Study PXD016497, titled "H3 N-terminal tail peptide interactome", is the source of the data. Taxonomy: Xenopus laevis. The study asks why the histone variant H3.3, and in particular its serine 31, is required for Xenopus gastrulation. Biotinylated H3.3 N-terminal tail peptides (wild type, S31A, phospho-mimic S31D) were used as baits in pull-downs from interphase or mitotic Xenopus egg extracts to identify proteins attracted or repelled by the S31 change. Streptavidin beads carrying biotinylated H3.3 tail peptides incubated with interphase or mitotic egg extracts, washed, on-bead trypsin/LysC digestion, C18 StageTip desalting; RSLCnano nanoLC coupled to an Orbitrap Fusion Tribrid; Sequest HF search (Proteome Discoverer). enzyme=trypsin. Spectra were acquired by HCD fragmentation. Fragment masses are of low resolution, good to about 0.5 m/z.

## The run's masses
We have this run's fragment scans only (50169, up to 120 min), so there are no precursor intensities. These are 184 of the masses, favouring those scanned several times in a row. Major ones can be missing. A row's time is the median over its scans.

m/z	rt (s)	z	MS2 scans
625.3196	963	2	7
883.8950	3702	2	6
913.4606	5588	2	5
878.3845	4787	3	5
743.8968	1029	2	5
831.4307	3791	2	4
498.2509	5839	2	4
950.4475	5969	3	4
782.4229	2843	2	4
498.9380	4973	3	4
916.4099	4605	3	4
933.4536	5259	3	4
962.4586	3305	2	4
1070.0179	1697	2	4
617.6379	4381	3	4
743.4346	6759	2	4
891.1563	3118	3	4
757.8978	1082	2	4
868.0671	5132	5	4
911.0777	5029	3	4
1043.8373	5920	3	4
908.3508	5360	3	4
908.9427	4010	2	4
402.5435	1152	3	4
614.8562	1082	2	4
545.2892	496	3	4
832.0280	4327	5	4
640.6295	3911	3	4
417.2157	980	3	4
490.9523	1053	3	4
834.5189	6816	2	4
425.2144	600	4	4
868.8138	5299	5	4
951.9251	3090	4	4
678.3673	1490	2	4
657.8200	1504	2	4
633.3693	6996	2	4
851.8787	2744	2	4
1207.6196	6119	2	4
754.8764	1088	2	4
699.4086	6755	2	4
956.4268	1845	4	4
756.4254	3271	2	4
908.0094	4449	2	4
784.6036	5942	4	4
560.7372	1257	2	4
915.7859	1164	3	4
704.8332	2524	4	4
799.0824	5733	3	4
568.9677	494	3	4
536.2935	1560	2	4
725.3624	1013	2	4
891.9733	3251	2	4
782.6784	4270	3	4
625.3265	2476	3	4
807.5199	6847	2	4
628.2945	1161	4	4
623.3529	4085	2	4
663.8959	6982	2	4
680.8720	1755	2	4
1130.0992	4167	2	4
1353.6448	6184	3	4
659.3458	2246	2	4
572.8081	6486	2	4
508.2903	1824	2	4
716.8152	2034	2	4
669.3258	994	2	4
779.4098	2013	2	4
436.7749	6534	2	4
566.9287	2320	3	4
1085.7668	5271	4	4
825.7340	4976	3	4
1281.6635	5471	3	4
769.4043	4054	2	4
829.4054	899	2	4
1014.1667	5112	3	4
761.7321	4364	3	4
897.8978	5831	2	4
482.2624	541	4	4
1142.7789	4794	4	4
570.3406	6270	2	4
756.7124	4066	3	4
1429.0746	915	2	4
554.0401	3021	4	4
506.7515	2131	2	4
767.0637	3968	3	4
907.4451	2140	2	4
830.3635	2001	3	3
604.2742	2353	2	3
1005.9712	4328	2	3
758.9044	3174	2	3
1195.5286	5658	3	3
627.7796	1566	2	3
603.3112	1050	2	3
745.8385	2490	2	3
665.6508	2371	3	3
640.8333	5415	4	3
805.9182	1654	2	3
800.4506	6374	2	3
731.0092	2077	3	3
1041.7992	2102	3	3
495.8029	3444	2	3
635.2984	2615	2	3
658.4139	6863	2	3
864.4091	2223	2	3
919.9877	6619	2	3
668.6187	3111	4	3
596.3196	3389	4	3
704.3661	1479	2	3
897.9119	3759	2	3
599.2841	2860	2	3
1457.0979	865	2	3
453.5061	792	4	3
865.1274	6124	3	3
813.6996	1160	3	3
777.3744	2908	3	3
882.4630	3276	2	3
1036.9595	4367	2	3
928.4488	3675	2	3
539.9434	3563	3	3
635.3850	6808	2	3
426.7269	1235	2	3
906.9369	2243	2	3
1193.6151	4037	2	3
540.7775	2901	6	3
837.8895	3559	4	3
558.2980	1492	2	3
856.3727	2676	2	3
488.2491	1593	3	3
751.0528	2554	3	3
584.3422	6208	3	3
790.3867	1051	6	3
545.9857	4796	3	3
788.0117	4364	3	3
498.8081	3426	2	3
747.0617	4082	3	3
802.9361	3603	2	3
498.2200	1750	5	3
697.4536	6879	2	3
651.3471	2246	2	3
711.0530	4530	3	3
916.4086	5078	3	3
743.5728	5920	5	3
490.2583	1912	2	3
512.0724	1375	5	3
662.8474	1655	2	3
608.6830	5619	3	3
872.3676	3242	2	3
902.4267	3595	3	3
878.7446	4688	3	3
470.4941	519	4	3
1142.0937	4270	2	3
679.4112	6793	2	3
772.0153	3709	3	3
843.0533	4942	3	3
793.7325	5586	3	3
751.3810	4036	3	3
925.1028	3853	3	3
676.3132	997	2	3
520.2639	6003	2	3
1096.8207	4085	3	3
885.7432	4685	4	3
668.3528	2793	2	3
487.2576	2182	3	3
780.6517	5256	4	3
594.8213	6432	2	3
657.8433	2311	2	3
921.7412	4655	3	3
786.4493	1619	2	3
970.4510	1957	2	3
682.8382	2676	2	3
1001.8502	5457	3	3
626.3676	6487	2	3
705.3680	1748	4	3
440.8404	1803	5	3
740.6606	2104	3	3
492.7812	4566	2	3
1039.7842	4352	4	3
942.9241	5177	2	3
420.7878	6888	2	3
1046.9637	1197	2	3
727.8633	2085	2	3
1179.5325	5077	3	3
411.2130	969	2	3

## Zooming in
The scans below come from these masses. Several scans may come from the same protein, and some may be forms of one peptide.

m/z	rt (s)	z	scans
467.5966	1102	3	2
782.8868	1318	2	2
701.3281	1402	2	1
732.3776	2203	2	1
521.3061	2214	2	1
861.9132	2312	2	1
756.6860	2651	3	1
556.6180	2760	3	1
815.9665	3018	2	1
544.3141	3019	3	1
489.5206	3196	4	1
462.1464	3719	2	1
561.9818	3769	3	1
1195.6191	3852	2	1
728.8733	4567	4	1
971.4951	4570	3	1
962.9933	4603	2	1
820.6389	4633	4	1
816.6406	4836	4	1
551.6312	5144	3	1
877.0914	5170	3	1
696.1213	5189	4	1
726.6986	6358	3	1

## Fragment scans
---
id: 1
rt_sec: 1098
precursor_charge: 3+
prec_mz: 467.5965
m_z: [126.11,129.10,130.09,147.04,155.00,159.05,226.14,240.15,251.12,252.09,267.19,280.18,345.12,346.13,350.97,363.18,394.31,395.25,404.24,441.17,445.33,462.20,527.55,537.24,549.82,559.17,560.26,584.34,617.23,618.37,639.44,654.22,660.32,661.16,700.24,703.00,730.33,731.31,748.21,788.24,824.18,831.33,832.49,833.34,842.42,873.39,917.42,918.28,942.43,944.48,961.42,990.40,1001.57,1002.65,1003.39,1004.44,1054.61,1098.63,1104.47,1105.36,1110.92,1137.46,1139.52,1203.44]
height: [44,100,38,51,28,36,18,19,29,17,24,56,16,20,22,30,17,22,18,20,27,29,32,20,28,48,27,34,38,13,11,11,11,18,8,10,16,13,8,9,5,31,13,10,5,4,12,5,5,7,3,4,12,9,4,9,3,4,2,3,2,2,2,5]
Suggested sequence: STNPGITIGDVAKK
Conf.: 0.99
From: High mobility group protein B3 (hmgb3.L, Q7ZY24)
Peaks accounted for:
y1-H2O	129.10
y1	147.04
y3	346.13
y4	445.33
y11 2+	549.82
y5	560.26
y6	617.23
y6 M+1	618.37
b7-NH3	654.22
y7	730.33
y8	831.33
y8 M+1	832.49
y9	944.48
y10	1001.57
y10 M+1	1002.65
y11	1098.63

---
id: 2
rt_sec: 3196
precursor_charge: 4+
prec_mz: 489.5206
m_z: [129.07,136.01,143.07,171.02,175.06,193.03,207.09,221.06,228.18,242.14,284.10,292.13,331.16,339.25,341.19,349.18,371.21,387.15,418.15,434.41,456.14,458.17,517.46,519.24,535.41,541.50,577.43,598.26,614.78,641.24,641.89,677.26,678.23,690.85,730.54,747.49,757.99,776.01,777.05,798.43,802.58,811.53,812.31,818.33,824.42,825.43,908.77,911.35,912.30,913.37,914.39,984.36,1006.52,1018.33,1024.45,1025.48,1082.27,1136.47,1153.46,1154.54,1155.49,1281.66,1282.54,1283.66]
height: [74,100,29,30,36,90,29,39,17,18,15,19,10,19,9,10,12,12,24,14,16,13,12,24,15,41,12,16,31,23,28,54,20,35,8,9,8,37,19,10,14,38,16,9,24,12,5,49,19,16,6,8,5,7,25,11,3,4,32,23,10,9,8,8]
Suggested sequence: LGYAGIVKEISFGTTKDR
Conf.: 0.99
From: T-complex protein 1 subunit epsilon (XELAEV_18000429mg, A0A974GZ61)
Peaks accounted for:
imm(Y)	136.01
a2	143.07
b2	171.02
y1	175.06
y6 2+	339.25
b4-H2O	387.15
y3	418.15
y8 2+	456.14
y4	519.24
y15 3+	541.50
y10 2+	577.43
y17 3+	614.78
y11 2+	641.24
y6	677.26
y6 M+1	678.23
y12 2+	690.85
y13 2+	747.49
y14 2+	776.01
y15 2+	811.53
y7	824.42
y7 M+1	825.43
y8	911.35
y8 M+1	912.30
y9-H2O	1006.52
y9	1024.45
y9 M+1	1025.48
y10-NH3	1136.47
y10	1153.46
y10 M+1	1154.54
y11	1281.66
y11 M+1	1282.54

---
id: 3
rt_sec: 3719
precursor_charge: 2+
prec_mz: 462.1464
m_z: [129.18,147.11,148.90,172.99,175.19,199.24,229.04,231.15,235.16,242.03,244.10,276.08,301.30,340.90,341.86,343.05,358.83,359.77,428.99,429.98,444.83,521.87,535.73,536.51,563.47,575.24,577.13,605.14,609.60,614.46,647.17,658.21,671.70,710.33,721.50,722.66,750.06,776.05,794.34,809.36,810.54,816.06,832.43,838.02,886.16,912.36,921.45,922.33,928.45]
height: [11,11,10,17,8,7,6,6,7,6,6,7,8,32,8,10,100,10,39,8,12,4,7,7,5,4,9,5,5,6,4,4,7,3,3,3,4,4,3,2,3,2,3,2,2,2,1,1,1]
Suggested sequence: none found

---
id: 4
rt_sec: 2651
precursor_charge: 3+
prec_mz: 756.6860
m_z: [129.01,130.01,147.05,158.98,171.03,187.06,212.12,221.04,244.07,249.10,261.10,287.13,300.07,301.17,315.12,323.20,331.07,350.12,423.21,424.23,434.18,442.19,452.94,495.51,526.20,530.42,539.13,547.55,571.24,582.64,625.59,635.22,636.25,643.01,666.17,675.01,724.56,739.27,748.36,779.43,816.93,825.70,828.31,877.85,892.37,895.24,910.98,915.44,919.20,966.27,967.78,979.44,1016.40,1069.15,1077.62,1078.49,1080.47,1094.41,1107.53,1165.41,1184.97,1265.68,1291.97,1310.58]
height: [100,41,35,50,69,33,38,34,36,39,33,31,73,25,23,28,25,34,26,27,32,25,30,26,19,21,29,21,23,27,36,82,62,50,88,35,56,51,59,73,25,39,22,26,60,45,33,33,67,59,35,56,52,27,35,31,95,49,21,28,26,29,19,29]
Suggested sequence: LGEMWNNLSDSEKQPYNNK with an M+1 precursor
Conf.: 0.98
From: High mobility group protein B3 (hmgb3.L, Q7ZY24)
Peaks accounted for:
y1-H2O	129.01
y1	147.05
imm(W)	158.98
b2	171.03
y2	261.10
b3	300.07
b7 2+	423.21
y5	635.22
b14 2+ or y14-H2O 2+	816.93
y14 2+	825.70
b7-NH3	828.31
y15 2+	919.20
y18 2+	1077.62
y9	1107.53

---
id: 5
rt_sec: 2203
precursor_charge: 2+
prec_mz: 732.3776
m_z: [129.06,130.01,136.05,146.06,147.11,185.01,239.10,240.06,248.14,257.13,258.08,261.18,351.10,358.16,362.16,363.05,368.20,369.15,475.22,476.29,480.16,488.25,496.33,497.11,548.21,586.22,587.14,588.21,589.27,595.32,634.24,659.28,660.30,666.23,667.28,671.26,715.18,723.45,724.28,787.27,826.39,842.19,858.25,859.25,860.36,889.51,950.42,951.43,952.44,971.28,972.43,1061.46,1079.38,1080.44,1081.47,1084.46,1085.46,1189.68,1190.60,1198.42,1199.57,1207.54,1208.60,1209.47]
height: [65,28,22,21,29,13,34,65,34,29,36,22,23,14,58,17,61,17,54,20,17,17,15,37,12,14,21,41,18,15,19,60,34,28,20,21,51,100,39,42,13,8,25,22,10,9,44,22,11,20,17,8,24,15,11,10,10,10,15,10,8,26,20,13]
Suggested sequence: QQQEYQALLNTK
Conf.: 0.99
From: Keratin, type I cytoskeletal 18-B (krt18-b, Q7SY65) (or a close relative)
Peaks accounted for:
y1-H2O	129.06
imm(Y)	136.05
y1	147.11
b2-H2O	239.10
b2-NH3	240.06
y2	248.14
b2	257.13
y3	362.16
y3 M+1	363.05
b3-NH3	368.20
b3-NH3 M+1	369.15
y4	475.22
y4 M+1	476.29
b4-H2O	496.33
b4-NH3	497.11
y5	588.21
y5 M+1	589.27
y6	659.28
y6 M+1	660.30
parent-H2O 2+	723.45
y7	787.27
b7-H2O	858.25
y8	950.42
y8 M+1	951.43
b8-H2O	971.28
y9-H2O	1061.46
y9	1079.38
y9 M+1	1080.44
b9-H2O	1084.46
y10-NH3	1190.60
b10-H2O	1198.42
b10-H2O M+1	1199.57
y10	1207.54
y10 M+1	1208.60

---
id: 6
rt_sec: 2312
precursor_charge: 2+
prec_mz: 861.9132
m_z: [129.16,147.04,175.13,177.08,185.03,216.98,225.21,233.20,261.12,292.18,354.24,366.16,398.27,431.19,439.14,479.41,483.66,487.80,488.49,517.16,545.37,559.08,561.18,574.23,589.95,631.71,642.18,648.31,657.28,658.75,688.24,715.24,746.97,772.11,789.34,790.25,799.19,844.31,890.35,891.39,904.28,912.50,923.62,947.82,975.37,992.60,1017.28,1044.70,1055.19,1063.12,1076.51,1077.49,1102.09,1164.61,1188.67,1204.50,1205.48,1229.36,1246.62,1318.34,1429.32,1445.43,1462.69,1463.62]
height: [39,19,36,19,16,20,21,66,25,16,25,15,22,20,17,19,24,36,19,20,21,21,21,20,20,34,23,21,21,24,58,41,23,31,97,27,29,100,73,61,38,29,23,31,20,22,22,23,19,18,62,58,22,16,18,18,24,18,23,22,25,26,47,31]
Suggested sequence: IFGSNQWTTEQQQR
Conf.: 0.99
From: ADP ribosylation factor like GTPase 6 interacting protein 1 S homeolog (arl6ip1.S, Q642Q4)
Peaks accounted for:
y1	175.13
a2	233.20
b2	261.12
y3	431.19
y5	688.24
y6	789.34
y6 M+1	790.25
y7	890.35
y8	1076.51
b10	1164.61
y9	1204.50
y12	1462.69
y12 M+1	1463.62

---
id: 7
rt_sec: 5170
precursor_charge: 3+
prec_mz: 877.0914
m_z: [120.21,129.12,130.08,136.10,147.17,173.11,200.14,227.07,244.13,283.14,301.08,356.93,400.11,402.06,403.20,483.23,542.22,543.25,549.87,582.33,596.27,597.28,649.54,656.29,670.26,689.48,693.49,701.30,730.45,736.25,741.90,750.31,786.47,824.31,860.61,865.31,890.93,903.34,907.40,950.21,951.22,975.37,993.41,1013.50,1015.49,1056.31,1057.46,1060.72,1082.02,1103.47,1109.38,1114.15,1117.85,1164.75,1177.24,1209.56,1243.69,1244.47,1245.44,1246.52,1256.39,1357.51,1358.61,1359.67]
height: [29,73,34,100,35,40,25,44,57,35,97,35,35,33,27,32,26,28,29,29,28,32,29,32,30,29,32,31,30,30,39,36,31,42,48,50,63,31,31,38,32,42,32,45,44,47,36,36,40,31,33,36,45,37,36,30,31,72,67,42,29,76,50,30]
Suggested sequence: DGQVTVTNDGATILGMMDVDHQIAK
Conf.: 0.99
From: a variant or close relative of T-complex protein 1 subunit epsilon (XELAEV_18000429mg, A0A974GZ61)
Peaks accounted for:
y1	147.17
b2	173.11
y2-H2O	200.14
b3	301.08
b4	400.11
y15-H2O 3+	542.22
b6-H2O	582.33
y5	596.27
y12-H2O 2+	670.26
b14 2+	693.49
b7	701.30
y13 2+	736.25
y14 2+	786.47
y19 2+	1015.49
y9	1056.31
y9 M+1	1057.46
y11	1244.47
y11 M+1	1245.44
y12	1357.51
y12 M+1	1358.61

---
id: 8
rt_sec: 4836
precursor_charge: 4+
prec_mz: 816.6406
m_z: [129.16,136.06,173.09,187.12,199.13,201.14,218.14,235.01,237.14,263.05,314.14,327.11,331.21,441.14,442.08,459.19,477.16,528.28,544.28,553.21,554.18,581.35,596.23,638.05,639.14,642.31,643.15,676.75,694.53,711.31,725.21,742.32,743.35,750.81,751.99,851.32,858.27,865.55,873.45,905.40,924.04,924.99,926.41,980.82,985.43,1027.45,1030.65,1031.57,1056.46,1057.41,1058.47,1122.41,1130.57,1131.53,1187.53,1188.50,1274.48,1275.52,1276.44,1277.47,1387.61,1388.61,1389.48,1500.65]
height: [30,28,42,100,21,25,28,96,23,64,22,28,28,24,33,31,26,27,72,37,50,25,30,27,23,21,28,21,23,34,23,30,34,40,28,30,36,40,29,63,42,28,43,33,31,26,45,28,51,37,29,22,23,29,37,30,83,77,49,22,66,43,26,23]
Suggested sequence: MMVDKDGQVTVTNDGATILSMMDVDHQIAK
Conf.: 0.99
From: T-complex protein 1 subunit epsilon (XELAEV_18000429mg, A0A974GZ61)
Peaks accounted for:
y1-H2O	129.16
y2-NH3	201.14
y2	218.14
a2	235.01
b2	263.05
y3-NH3	314.14
y3	331.21
y4-H2O	441.14
y4	459.19
b4	477.16
b10 2+	553.21
y5	596.23
y11 2+	638.05
y12 2+	694.53
y6	711.31
y13 2+	750.81
y16 2+	865.55
b17-H2O 2+	873.45
b8	905.40
y19 2+	1030.65
y9	1056.46
y9 M+1	1057.41
y21 2+	1130.57
y10	1187.53
y10 M+1	1188.50
y11	1274.48
y11 M+1	1275.52
y12	1387.61
y12 M+1	1388.61
y13	1500.65

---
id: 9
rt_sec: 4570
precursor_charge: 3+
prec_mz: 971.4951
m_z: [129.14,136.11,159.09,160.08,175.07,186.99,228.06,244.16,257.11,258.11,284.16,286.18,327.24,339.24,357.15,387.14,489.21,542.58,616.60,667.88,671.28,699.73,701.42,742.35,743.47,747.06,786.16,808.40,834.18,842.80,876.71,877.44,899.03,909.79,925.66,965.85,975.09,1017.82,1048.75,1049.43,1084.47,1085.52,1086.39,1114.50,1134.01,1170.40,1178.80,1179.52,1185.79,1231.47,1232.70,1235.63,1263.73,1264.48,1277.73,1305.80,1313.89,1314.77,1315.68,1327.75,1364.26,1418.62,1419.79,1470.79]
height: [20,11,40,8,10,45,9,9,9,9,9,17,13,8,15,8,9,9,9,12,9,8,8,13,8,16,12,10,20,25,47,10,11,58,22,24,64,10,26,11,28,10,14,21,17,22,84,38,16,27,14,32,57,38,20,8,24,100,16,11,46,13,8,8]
Suggested sequence: SVVTGIEMFHQNLDRAEAGDNLGALVR
Conf.: 0.99
From: Elongation factor Tu (LOC108704215, A0A8J1LYE7)
Peaks accounted for:
a2	159.09
y1	175.07
b2	186.99
y2-NH3	257.11
b3	286.18
y13 2+	671.28
y19 3+	699.73
y7	742.35
y24 3+	876.71
y25 3+	909.79
y18 2+	975.09
y19 2+	1048.75
b20 2+	1086.39
y11	1114.50
b21-H2O 2+	1134.01
y21 2+	1178.80
y12	1185.79
y23 2+ or b24 2+	1263.73

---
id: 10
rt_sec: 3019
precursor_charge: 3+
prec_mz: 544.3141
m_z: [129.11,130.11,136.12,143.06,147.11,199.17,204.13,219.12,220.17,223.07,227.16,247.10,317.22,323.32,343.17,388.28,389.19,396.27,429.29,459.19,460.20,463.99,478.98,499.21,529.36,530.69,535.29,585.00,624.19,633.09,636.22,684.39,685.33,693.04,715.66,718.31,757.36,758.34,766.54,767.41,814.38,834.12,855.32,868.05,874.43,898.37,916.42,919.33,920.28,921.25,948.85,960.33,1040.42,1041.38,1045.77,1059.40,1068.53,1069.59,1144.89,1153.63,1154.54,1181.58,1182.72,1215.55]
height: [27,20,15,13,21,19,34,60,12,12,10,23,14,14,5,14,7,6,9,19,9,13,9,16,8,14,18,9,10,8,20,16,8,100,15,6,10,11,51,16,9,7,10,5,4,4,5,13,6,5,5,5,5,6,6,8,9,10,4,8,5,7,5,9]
Suggested sequence: VFLTRAEANGLAALGK
Conf.: 0.99
From: Fructose-bisphosphate aldolase (aldoc.L, Q9PSX0)
Peaks accounted for:
y1-H2O	129.11
y1	147.11
y2	204.13
a2	219.12
b2	247.10
y3	317.22
y4	388.28
y5	459.19
b10 2+	530.69
y13 2+	636.22
y14 2+	693.04
y15 2+	766.54
y9	814.38
y12-NH3	1153.63
y12-NH3 M+1	1154.54

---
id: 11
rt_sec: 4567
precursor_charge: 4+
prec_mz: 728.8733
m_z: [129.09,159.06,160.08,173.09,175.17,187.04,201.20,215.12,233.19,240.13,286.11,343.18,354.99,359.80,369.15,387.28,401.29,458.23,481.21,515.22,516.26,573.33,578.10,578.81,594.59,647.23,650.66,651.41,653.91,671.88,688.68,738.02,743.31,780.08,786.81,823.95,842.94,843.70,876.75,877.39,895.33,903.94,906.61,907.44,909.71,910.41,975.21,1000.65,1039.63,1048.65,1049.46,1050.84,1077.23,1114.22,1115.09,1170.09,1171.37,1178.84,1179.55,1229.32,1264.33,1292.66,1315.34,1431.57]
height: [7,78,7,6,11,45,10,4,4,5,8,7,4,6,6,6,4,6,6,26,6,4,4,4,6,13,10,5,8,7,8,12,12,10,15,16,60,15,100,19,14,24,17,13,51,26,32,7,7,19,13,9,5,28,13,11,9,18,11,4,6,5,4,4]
The same neutral mass as scan 9, at another charge and at about the same time. Recurring here: scan 9's b2, b3, y1, y18 2+, y19 2+, y21 2+, y24 3+ and y25 3+.
Suggested sequence: SVVTGIEMFHQNLDRAEAGDNLGALVR
Conf.: 0.99
From: Elongation factor Tu (LOC108704215, A0A8J1LYE7)
Peaks accounted for:
a2	159.06
y1	175.17
b2	187.04
b3	286.11
y4	458.23
y5	515.22
y5 M+1	516.26
y18 3+	650.66
y20 3+	743.31
b14 2+	786.81
y22 3+	823.95
y24 3+	876.75
y17 2+	906.61
y25 3+	909.71
y18 2+	975.21
y19-H2O 2+	1039.63
y19 2+	1048.65
y20 2+	1114.22
y21 2+	1178.84
b11	1229.32

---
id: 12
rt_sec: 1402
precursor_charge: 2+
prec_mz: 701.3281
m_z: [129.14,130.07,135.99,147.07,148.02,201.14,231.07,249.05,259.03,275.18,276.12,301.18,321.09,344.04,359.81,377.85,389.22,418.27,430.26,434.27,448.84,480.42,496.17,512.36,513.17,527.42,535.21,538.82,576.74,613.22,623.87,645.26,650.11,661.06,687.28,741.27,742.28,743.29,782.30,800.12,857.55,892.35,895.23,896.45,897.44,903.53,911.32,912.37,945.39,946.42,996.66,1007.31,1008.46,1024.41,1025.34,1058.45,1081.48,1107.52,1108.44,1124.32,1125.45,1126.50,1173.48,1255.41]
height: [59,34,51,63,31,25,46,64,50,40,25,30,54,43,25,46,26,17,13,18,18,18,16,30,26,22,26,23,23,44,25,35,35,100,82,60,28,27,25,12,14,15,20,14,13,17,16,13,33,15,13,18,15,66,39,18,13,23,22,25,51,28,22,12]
Suggested sequence: IDDIRQPGETEE
Conf.: 0.99
From: T-complex protein 1 subunit epsilon (XELAEV_18000429mg, A0A974GZ61)
Peaks accounted for:
a2	201.14
y2-H2O	259.03
b3	344.04
b5	613.22
y11 2+	645.26
y6	661.06
b6	741.27
b6 M+1	742.28
b8	895.23
y8	945.39
y8 M+1	946.42
b9-NH3	1007.31
b9-NH3 M+1	1008.46
b9	1024.41
b9 M+1	1025.34
y9	1058.45
b10-H2O	1107.52
b10	1125.45
b10 M+1	1126.50
y10	1173.48

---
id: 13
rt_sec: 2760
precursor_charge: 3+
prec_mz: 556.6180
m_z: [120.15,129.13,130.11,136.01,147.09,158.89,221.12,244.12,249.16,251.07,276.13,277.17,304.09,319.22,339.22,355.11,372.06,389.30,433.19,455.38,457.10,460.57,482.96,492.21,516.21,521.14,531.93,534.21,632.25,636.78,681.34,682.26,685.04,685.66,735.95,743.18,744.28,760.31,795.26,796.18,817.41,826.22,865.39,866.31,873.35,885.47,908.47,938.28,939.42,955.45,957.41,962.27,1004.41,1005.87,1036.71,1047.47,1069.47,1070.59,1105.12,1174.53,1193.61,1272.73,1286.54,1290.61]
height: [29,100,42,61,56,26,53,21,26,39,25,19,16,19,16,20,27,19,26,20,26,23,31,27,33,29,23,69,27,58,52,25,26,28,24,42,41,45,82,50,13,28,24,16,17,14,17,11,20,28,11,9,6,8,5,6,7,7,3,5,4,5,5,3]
Suggested sequence: RFETFNIQQDIEK
Conf.: 0.99
From: Glutathione peroxidase (gpx1.L, A0A8J0Q3V1)
Peaks accounted for:
imm(F)	120.15
a1 or y1-H2O	129.13
y1	147.09
y2	276.13
b2	304.09
y3 or b6-H2O 2+	389.30
b3	433.19
b4-H2O	516.21
b4	534.21
y5	632.25
b5	681.34
b5 M+1	682.26
y6	760.31
b6	795.26
b6 M+1	796.18
y7	873.35
b7	908.47

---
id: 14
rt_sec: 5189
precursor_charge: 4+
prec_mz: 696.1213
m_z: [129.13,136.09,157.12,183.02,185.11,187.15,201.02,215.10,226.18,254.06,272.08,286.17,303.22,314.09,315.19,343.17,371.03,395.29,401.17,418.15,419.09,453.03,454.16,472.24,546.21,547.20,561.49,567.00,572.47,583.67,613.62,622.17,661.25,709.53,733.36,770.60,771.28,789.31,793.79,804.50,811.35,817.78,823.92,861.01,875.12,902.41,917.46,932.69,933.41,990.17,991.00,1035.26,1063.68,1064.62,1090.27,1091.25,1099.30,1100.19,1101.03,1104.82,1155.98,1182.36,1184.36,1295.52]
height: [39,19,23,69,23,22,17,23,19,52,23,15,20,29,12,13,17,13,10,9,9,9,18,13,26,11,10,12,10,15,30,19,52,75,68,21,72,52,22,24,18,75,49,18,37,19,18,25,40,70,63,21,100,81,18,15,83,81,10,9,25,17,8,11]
Suggested sequence: [+42.0106]-SALGTLAFDDYGRPFIIIKDQDRK
Conf.: 0.99
From: a variant or close relative of T-complex protein 1 subunit epsilon (XELAEV_18000429mg, A0A974GZ61)
Peaks accounted for:
y1-H2O	129.13
imm(Y)	136.09
b2-H2O	183.02
b2	201.02
a3 or y2-NH3	286.17
y2	303.22
b3	314.09
a4	343.17
b4	371.03
y6 2+	395.29
y3-NH3	401.17
y3	418.15
b5-H2O	454.16
b5	472.24
y4	546.21
y4 M+1	547.20
y15 3+	622.17
y5	661.25
y17 3+	709.53
y18 3+	733.36
y6	789.31
y13 2+	793.79
y20 3+	804.50
y14 2+	875.12
y7	902.41
y15 2+	932.69
y16 2+	990.17
y17 2+	1063.68
y18 2+	1099.30
y19 2+	1155.98

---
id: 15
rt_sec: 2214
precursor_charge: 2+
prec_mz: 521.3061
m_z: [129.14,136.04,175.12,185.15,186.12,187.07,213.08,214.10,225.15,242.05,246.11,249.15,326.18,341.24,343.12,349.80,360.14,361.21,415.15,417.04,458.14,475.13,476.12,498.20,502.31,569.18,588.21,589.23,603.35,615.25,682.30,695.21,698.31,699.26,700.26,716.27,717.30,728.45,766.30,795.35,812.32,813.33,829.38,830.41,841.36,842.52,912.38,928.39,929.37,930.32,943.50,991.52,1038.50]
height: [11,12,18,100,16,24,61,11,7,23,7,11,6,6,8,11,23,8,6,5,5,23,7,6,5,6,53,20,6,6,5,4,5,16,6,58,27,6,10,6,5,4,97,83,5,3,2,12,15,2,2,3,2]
Suggested sequence: IVLQIDNAR
Conf.: 0.50
Runners-up: LVLQIDNAR (prob. 0.50)
The I/L forms fit the peaks equally well.
From: Keratin, type I cytoskeletal 18-B (krt18-b, Q7SY65) (or a close relative)
Peaks accounted for (first sequence):
y1	175.12
a2	185.15
b2	213.08
y2	246.11
b3	326.18
y3-NH3	343.12
y6-H2O 2+	349.80
y3	360.14
y3 M+1	361.21
y7 2+	415.15
y4-NH3	458.14
y4	475.13
y4 M+1	476.12
y5	588.21
y5 M+1	589.23
b6	682.30
y6-H2O	698.31
y6-NH3	699.26
y6-NH3 M+1	700.26
y6	716.27
y6 M+1	717.30
y7-NH3	812.32
y7	829.38
y8	928.39

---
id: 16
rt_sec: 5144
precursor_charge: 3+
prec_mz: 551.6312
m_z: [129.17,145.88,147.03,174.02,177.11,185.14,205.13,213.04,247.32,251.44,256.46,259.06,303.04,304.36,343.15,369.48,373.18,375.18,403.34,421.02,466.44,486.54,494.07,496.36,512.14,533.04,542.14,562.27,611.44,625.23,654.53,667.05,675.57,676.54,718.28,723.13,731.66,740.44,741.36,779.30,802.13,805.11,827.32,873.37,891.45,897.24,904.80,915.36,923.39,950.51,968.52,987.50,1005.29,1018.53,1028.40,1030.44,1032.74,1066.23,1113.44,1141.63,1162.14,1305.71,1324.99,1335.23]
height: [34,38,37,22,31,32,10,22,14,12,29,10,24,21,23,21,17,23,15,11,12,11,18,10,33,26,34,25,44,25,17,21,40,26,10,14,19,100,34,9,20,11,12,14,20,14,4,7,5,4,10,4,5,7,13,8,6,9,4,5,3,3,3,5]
Suggested sequence: [+42.0106]-MEEVDRILIHSLR
Conf.: 0.99
From: Coiled-coil domain-containing protein 22 (ccdc22, Q6PA15)
Peaks accounted for:
a1	145.88
b1	174.02
b2	303.04
y3	375.18
y4	512.14
y9 2+ or b9-H2O 2+	562.27
y10 2+	611.44
y5	625.23
y11-H2O 2+	667.05
y11 2+	675.57
y12 2+	740.44
b7	915.36
b8	1028.40
b9	1141.63

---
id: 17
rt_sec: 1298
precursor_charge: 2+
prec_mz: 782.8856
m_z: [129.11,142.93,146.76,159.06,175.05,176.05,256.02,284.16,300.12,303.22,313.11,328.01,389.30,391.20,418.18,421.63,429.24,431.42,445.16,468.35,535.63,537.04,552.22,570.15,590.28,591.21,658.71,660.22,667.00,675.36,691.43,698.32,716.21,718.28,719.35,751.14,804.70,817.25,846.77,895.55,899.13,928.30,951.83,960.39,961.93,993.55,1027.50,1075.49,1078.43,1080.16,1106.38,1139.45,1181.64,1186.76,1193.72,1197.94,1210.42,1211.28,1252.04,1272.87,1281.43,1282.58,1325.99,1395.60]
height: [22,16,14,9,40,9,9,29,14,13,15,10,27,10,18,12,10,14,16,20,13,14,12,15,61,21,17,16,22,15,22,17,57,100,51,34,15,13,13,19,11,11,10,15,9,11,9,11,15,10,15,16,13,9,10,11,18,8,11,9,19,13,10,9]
Suggested sequence: GILAADESVGSM[+15.9949]DKR
Conf.: 0.99
From: Fructose-bisphosphate aldolase (aldoc.L, Q9PSX0)
Peaks accounted for:
y1	175.05
b3	284.16
y2	303.22
y3	418.18
y10	1139.45
y11	1210.42
y11 M+1	1211.28
y12	1281.43
y12 M+1	1282.58

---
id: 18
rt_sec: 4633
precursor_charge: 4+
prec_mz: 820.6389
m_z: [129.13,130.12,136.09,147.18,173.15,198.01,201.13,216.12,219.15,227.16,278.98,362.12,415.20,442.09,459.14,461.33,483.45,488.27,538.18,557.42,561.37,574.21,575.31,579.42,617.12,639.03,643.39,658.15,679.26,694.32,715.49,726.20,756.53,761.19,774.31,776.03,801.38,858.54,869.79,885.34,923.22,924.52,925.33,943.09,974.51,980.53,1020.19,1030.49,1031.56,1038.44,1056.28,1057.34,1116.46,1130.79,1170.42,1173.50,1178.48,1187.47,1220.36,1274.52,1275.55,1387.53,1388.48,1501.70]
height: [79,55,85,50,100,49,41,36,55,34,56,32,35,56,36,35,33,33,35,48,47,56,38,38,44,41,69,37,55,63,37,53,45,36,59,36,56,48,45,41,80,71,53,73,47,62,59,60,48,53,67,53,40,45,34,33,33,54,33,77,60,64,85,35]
Against scan 8, this peptide measures about 15.99 Da heavier. Shared peaks include that scan's y4, y9, y10, y11, y12, y19 2+ and y21 2+. Shifted by that mass, divided by the ion's charge: scan 8's b2 to 278.98, b10 2+ to 561.37.
Suggested sequence: MM[+15.9949]VDKDGQVTVTNDGATILSMMDVDHQIAK
Conf.: 0.70
Runners-up: M[+15.9949]MVDKDGQVTVTNDGATILSMMDVDHQIAK (prob. 0.30)
The site of the modification is ambiguous.
From: T-complex protein 1 subunit epsilon (XELAEV_18000429mg, A0A974GZ61)
Peaks accounted for (first sequence):
b2	278.98
y4	459.14
b8 2+	461.33
b10 2+	561.37
y17 2+	923.22
y8	925.33
y19 2+	1030.49
y9	1056.28
y9 M+1	1057.34
y21 2+	1130.79
b22 2+	1178.48
y10	1187.47
y11	1274.52
y11 M+1	1275.55
y12	1387.53
y28 2+	1501.70

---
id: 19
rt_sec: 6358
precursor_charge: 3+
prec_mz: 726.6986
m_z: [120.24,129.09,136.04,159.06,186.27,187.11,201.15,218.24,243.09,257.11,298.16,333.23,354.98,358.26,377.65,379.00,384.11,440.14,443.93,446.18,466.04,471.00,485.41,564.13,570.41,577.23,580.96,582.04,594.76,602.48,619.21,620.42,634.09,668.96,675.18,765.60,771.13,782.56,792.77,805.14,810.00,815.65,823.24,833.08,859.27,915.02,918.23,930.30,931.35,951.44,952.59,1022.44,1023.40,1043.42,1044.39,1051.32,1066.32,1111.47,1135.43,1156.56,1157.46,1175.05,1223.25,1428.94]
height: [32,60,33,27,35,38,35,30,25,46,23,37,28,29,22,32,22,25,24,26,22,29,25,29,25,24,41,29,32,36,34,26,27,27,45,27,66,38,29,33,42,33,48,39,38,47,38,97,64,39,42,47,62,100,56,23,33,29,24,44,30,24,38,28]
Suggested sequence: KDEEDLEALIAEFQTLDAK
Conf.: 0.99
From: Kelch domain containing 4 L homeolog (klhdc4.L, Q7ZY46)
Peaks accounted for:
y1-H2O	129.09
b3 2+	187.11
y2	218.24
y3	333.23
y4	446.18
b8 2+	466.04
y6	675.18
b7	859.27
b8	930.30
b8 M+1	931.35
y8	951.44
y9	1022.44
b9	1043.42
b9 M+1	1044.39
y10	1135.43
b10	1156.56
b10 M+1	1157.46

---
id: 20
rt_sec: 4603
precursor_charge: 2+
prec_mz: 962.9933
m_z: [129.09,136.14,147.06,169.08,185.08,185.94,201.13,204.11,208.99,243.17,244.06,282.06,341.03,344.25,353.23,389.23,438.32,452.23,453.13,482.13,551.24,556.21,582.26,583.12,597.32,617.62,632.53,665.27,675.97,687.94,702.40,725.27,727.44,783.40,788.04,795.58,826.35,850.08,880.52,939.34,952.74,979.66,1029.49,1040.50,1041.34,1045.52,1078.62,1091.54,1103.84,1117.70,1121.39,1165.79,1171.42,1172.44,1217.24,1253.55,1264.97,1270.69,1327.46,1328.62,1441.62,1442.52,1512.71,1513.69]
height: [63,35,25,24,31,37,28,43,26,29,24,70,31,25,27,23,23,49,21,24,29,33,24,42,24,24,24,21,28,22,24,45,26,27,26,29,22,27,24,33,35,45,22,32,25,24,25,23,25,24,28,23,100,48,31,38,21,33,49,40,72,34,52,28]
Suggested sequence: LSVLANGVMTTIQDRYGS
Conf.: 0.99
From: ADP-ribosylation factor GTPase-activating protein 3 (XELAEV_18019735mg, A0A974HQB7)
Peaks accounted for:
imm(Y)	136.14
b2	201.13
b3-H2O	282.06
y4	482.13
y5	597.32
y6	725.27
y8	939.34
y9	1040.50
y9 M+1	1041.34
y10	1171.42
y10 M+1	1172.44
y11	1270.69
y12	1327.46
y13	1441.62
y13 M+1	1442.52
y14	1512.71
y14 M+1	1513.69

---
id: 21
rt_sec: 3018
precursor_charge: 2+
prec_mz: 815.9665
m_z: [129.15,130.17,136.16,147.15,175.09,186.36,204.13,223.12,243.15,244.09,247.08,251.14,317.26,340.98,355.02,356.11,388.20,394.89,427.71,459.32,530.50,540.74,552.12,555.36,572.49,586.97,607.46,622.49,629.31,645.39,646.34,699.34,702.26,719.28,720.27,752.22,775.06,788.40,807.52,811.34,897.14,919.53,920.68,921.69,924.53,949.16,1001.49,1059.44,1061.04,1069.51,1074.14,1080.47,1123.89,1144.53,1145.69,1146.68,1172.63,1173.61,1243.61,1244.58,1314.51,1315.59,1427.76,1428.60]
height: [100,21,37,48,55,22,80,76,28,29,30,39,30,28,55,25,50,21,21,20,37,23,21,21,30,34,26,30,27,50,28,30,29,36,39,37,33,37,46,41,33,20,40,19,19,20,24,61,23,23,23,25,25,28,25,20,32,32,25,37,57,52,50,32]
The same neutral mass as scan 10, at another charge and at about the same time. Recurring here: that scan's b2, b10 2+, y1, y2, y3, y4 and y5.
Suggested sequence: VFLTRAEANGLAALGK
Conf.: 0.99
From: Fructose-bisphosphate aldolase (aldoc.L, Q9PSX0)
Peaks accounted for:
y1-H2O	129.15
y1	147.15
y2	204.13
b2	247.08
y3	317.26
y4	388.20
y5	459.32
b10 2+	530.50
y6-NH3	555.36
y6	572.49
b11 2+	586.97
b12 2+	622.49
y7	629.31
b10	1059.44
b11	1172.63
b12	1243.61
b13	1314.51
b13 M+1	1315.59
b14	1427.76
b14 M+1	1428.60

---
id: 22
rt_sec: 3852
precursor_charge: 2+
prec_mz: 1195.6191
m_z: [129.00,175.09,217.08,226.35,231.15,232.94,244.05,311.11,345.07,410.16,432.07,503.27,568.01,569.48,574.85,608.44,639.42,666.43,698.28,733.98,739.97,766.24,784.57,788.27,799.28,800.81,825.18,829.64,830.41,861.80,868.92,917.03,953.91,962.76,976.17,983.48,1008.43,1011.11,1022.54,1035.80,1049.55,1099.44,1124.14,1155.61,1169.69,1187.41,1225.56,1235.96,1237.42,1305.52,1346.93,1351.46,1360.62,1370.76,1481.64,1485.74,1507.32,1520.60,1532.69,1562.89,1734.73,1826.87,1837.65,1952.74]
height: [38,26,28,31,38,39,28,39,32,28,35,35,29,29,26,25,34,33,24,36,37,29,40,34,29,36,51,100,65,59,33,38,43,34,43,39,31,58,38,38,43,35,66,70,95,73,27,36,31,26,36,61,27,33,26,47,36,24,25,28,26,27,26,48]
Suggested sequence: KQVFDSTVDNSQLVLQIDNAR
Conf.: 0.90
From: Keratin, type I cytoskeletal 18-B (krt18-b, Q7SY65) (or a close relative)
Peaks accounted for:
y1	175.09
b4	503.27
b10 2+	568.01
y6-H2O	698.28
b7-H2O	788.27
y7	829.64
y10	1169.69
y12	1370.76
y13	1485.74

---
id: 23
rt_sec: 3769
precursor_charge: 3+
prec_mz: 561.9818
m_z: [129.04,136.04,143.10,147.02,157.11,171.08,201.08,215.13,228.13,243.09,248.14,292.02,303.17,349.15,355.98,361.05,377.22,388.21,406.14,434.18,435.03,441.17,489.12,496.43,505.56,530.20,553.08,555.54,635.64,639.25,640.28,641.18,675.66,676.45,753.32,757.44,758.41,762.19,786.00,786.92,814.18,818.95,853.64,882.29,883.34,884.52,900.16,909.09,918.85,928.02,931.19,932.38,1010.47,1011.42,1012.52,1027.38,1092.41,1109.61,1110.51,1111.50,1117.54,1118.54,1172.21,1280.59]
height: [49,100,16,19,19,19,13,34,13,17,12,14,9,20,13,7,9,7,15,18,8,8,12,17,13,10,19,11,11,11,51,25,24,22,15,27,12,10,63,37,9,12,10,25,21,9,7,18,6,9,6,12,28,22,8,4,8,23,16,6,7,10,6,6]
Compared with scan 2, the neutral mass is about 271.13 Da lighter. Recurring here: that scan's b2. Shifted by that mass: scan 2's y3 to 147.02 (y1 here), y4 to 248.14 (y2 here), y6 to 406.14 (y4 here), y8 to 640.28 (y6 here), y9 to 753.32 (y7 here).
Suggested sequence: LGYAGIVKEISFGTTK
Conf.: 0.99
From: T-complex protein 1 subunit epsilon (XELAEV_18000429mg, A0A974GZ61)
Peaks accounted for:
y1-H2O	129.04
imm(Y)	136.04
a2	143.10
y1	147.02
b2	171.08
y2	248.14
y3	349.15
y7 2+ or a4	377.22
y4-H2O	388.21
y4	406.14
a5	434.18
y14 3+ or y9 2+	505.56
y10 2+	555.54
y6	640.28
y6 M+1	641.18
y7	753.32
y14 2+	757.44
y15 2+	786.00
y8	882.29
y9	1010.47
y9 M+1	1011.42
y10	1109.61
y10 M+1	1110.51

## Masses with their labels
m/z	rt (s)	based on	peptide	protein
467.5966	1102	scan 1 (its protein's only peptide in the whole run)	STNPGITIGDVAKK	hmgb3.L (rests on one peptide)
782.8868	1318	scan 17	GILAADESVGSM[+15.9949]DKR	aldoc.L
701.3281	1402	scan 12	IDDIRQPGETEE	T-complex protein 1 subunit epsilon (A0A974GZ61)
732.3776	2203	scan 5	QQQEYQALLNTK	krt18-b (or a close relative)
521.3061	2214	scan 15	IVLQIDNAR (I or L uncertain)	krt18-b (or a close relative)
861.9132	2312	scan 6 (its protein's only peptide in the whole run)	IFGSNQWTTEQQQR	arl6ip1.S (rests on one peptide)
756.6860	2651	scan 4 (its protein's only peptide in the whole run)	LGEMWNNLSDSEKQPYNNK with an M+1 precursor	hmgb3.L (rests on one peptide)
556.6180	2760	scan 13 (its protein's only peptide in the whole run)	RFETFNIQQDIEK	gpx1.L (rests on one peptide)
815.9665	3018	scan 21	VFLTRAEANGLAALGK	aldoc.L
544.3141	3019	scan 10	VFLTRAEANGLAALGK	aldoc.L
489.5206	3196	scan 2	LGYAGIVKEISFGTTKDR	T-complex protein 1 subunit epsilon (A0A974GZ61)
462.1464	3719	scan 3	unlabelled	-
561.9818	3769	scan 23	LGYAGIVKEISFGTTK	T-complex protein 1 subunit epsilon (A0A974GZ61)
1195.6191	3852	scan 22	KQVFDSTVDNSQLVLQIDNAR	krt18-b (or a close relative)
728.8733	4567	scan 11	SVVTGIEMFHQNLDRAEAGDNLGALVR	Elongation factor Tu (A0A8J1LYE7)
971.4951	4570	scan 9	SVVTGIEMFHQNLDRAEAGDNLGALVR	Elongation factor Tu (A0A8J1LYE7)
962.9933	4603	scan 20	LSVLANGVMTTIQDRYGS	ADP-ribosylation factor GTPase-activating protein 3 (A0A974HQB7)
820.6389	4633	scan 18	MM[+15.9949]VDKDGQVTVTNDGATILSMMDVDHQIAK (site uncertain)	T-complex protein 1 subunit epsilon (A0A974GZ61)
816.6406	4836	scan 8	MMVDKDGQVTVTNDGATILSMMDVDHQIAK	T-complex protein 1 subunit epsilon (A0A974GZ61)
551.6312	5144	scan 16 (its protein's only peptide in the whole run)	[+42.0106]-MEEVDRILIHSLR	ccdc22 (rests on one peptide)
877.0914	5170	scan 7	DGQVTVTNDGATILGMMDVDHQIAK	a variant or close relative of T-complex protein 1 subunit epsilon (A0A974GZ61)
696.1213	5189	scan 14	[+42.0106]-SALGTLAFDDYGRPFIIIKDQDRK	a variant or close relative of T-complex protein 1 subunit epsilon (A0A974GZ61)
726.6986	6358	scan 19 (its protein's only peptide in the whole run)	KDEEDLEALIAEFQTLDAK	klhdc4.L (rests on one peptide)

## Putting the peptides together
- Scans 1 and 4: 2 peptides of High mobility group protein B3 (hmgb3.L, Q7ZY24). These scans cover residues 113-145 of its 202 residues.
- Scans 2, 7, 8, 12, 14, 18 and 23: 6 peptides of T-complex protein 1 subunit epsilon (XELAEV_18000429mg, A0A974GZ61) or of its close relatives.
- Scans 5, 15 and 22: 3 peptides of Keratin, type I cytoskeletal 18-B (krt18-b, Q7SY65). These scans cover residues 140-160 and 361-372 of its 432 residues. 2 of the peptides could also come from a close relative.
- Scans 10, 17 and 21: 2 peptides of Fructose-bisphosphate aldolase (aldoc.L, Q9PSX0). These scans cover residues 29-43 and 327-342 of its 364 residues.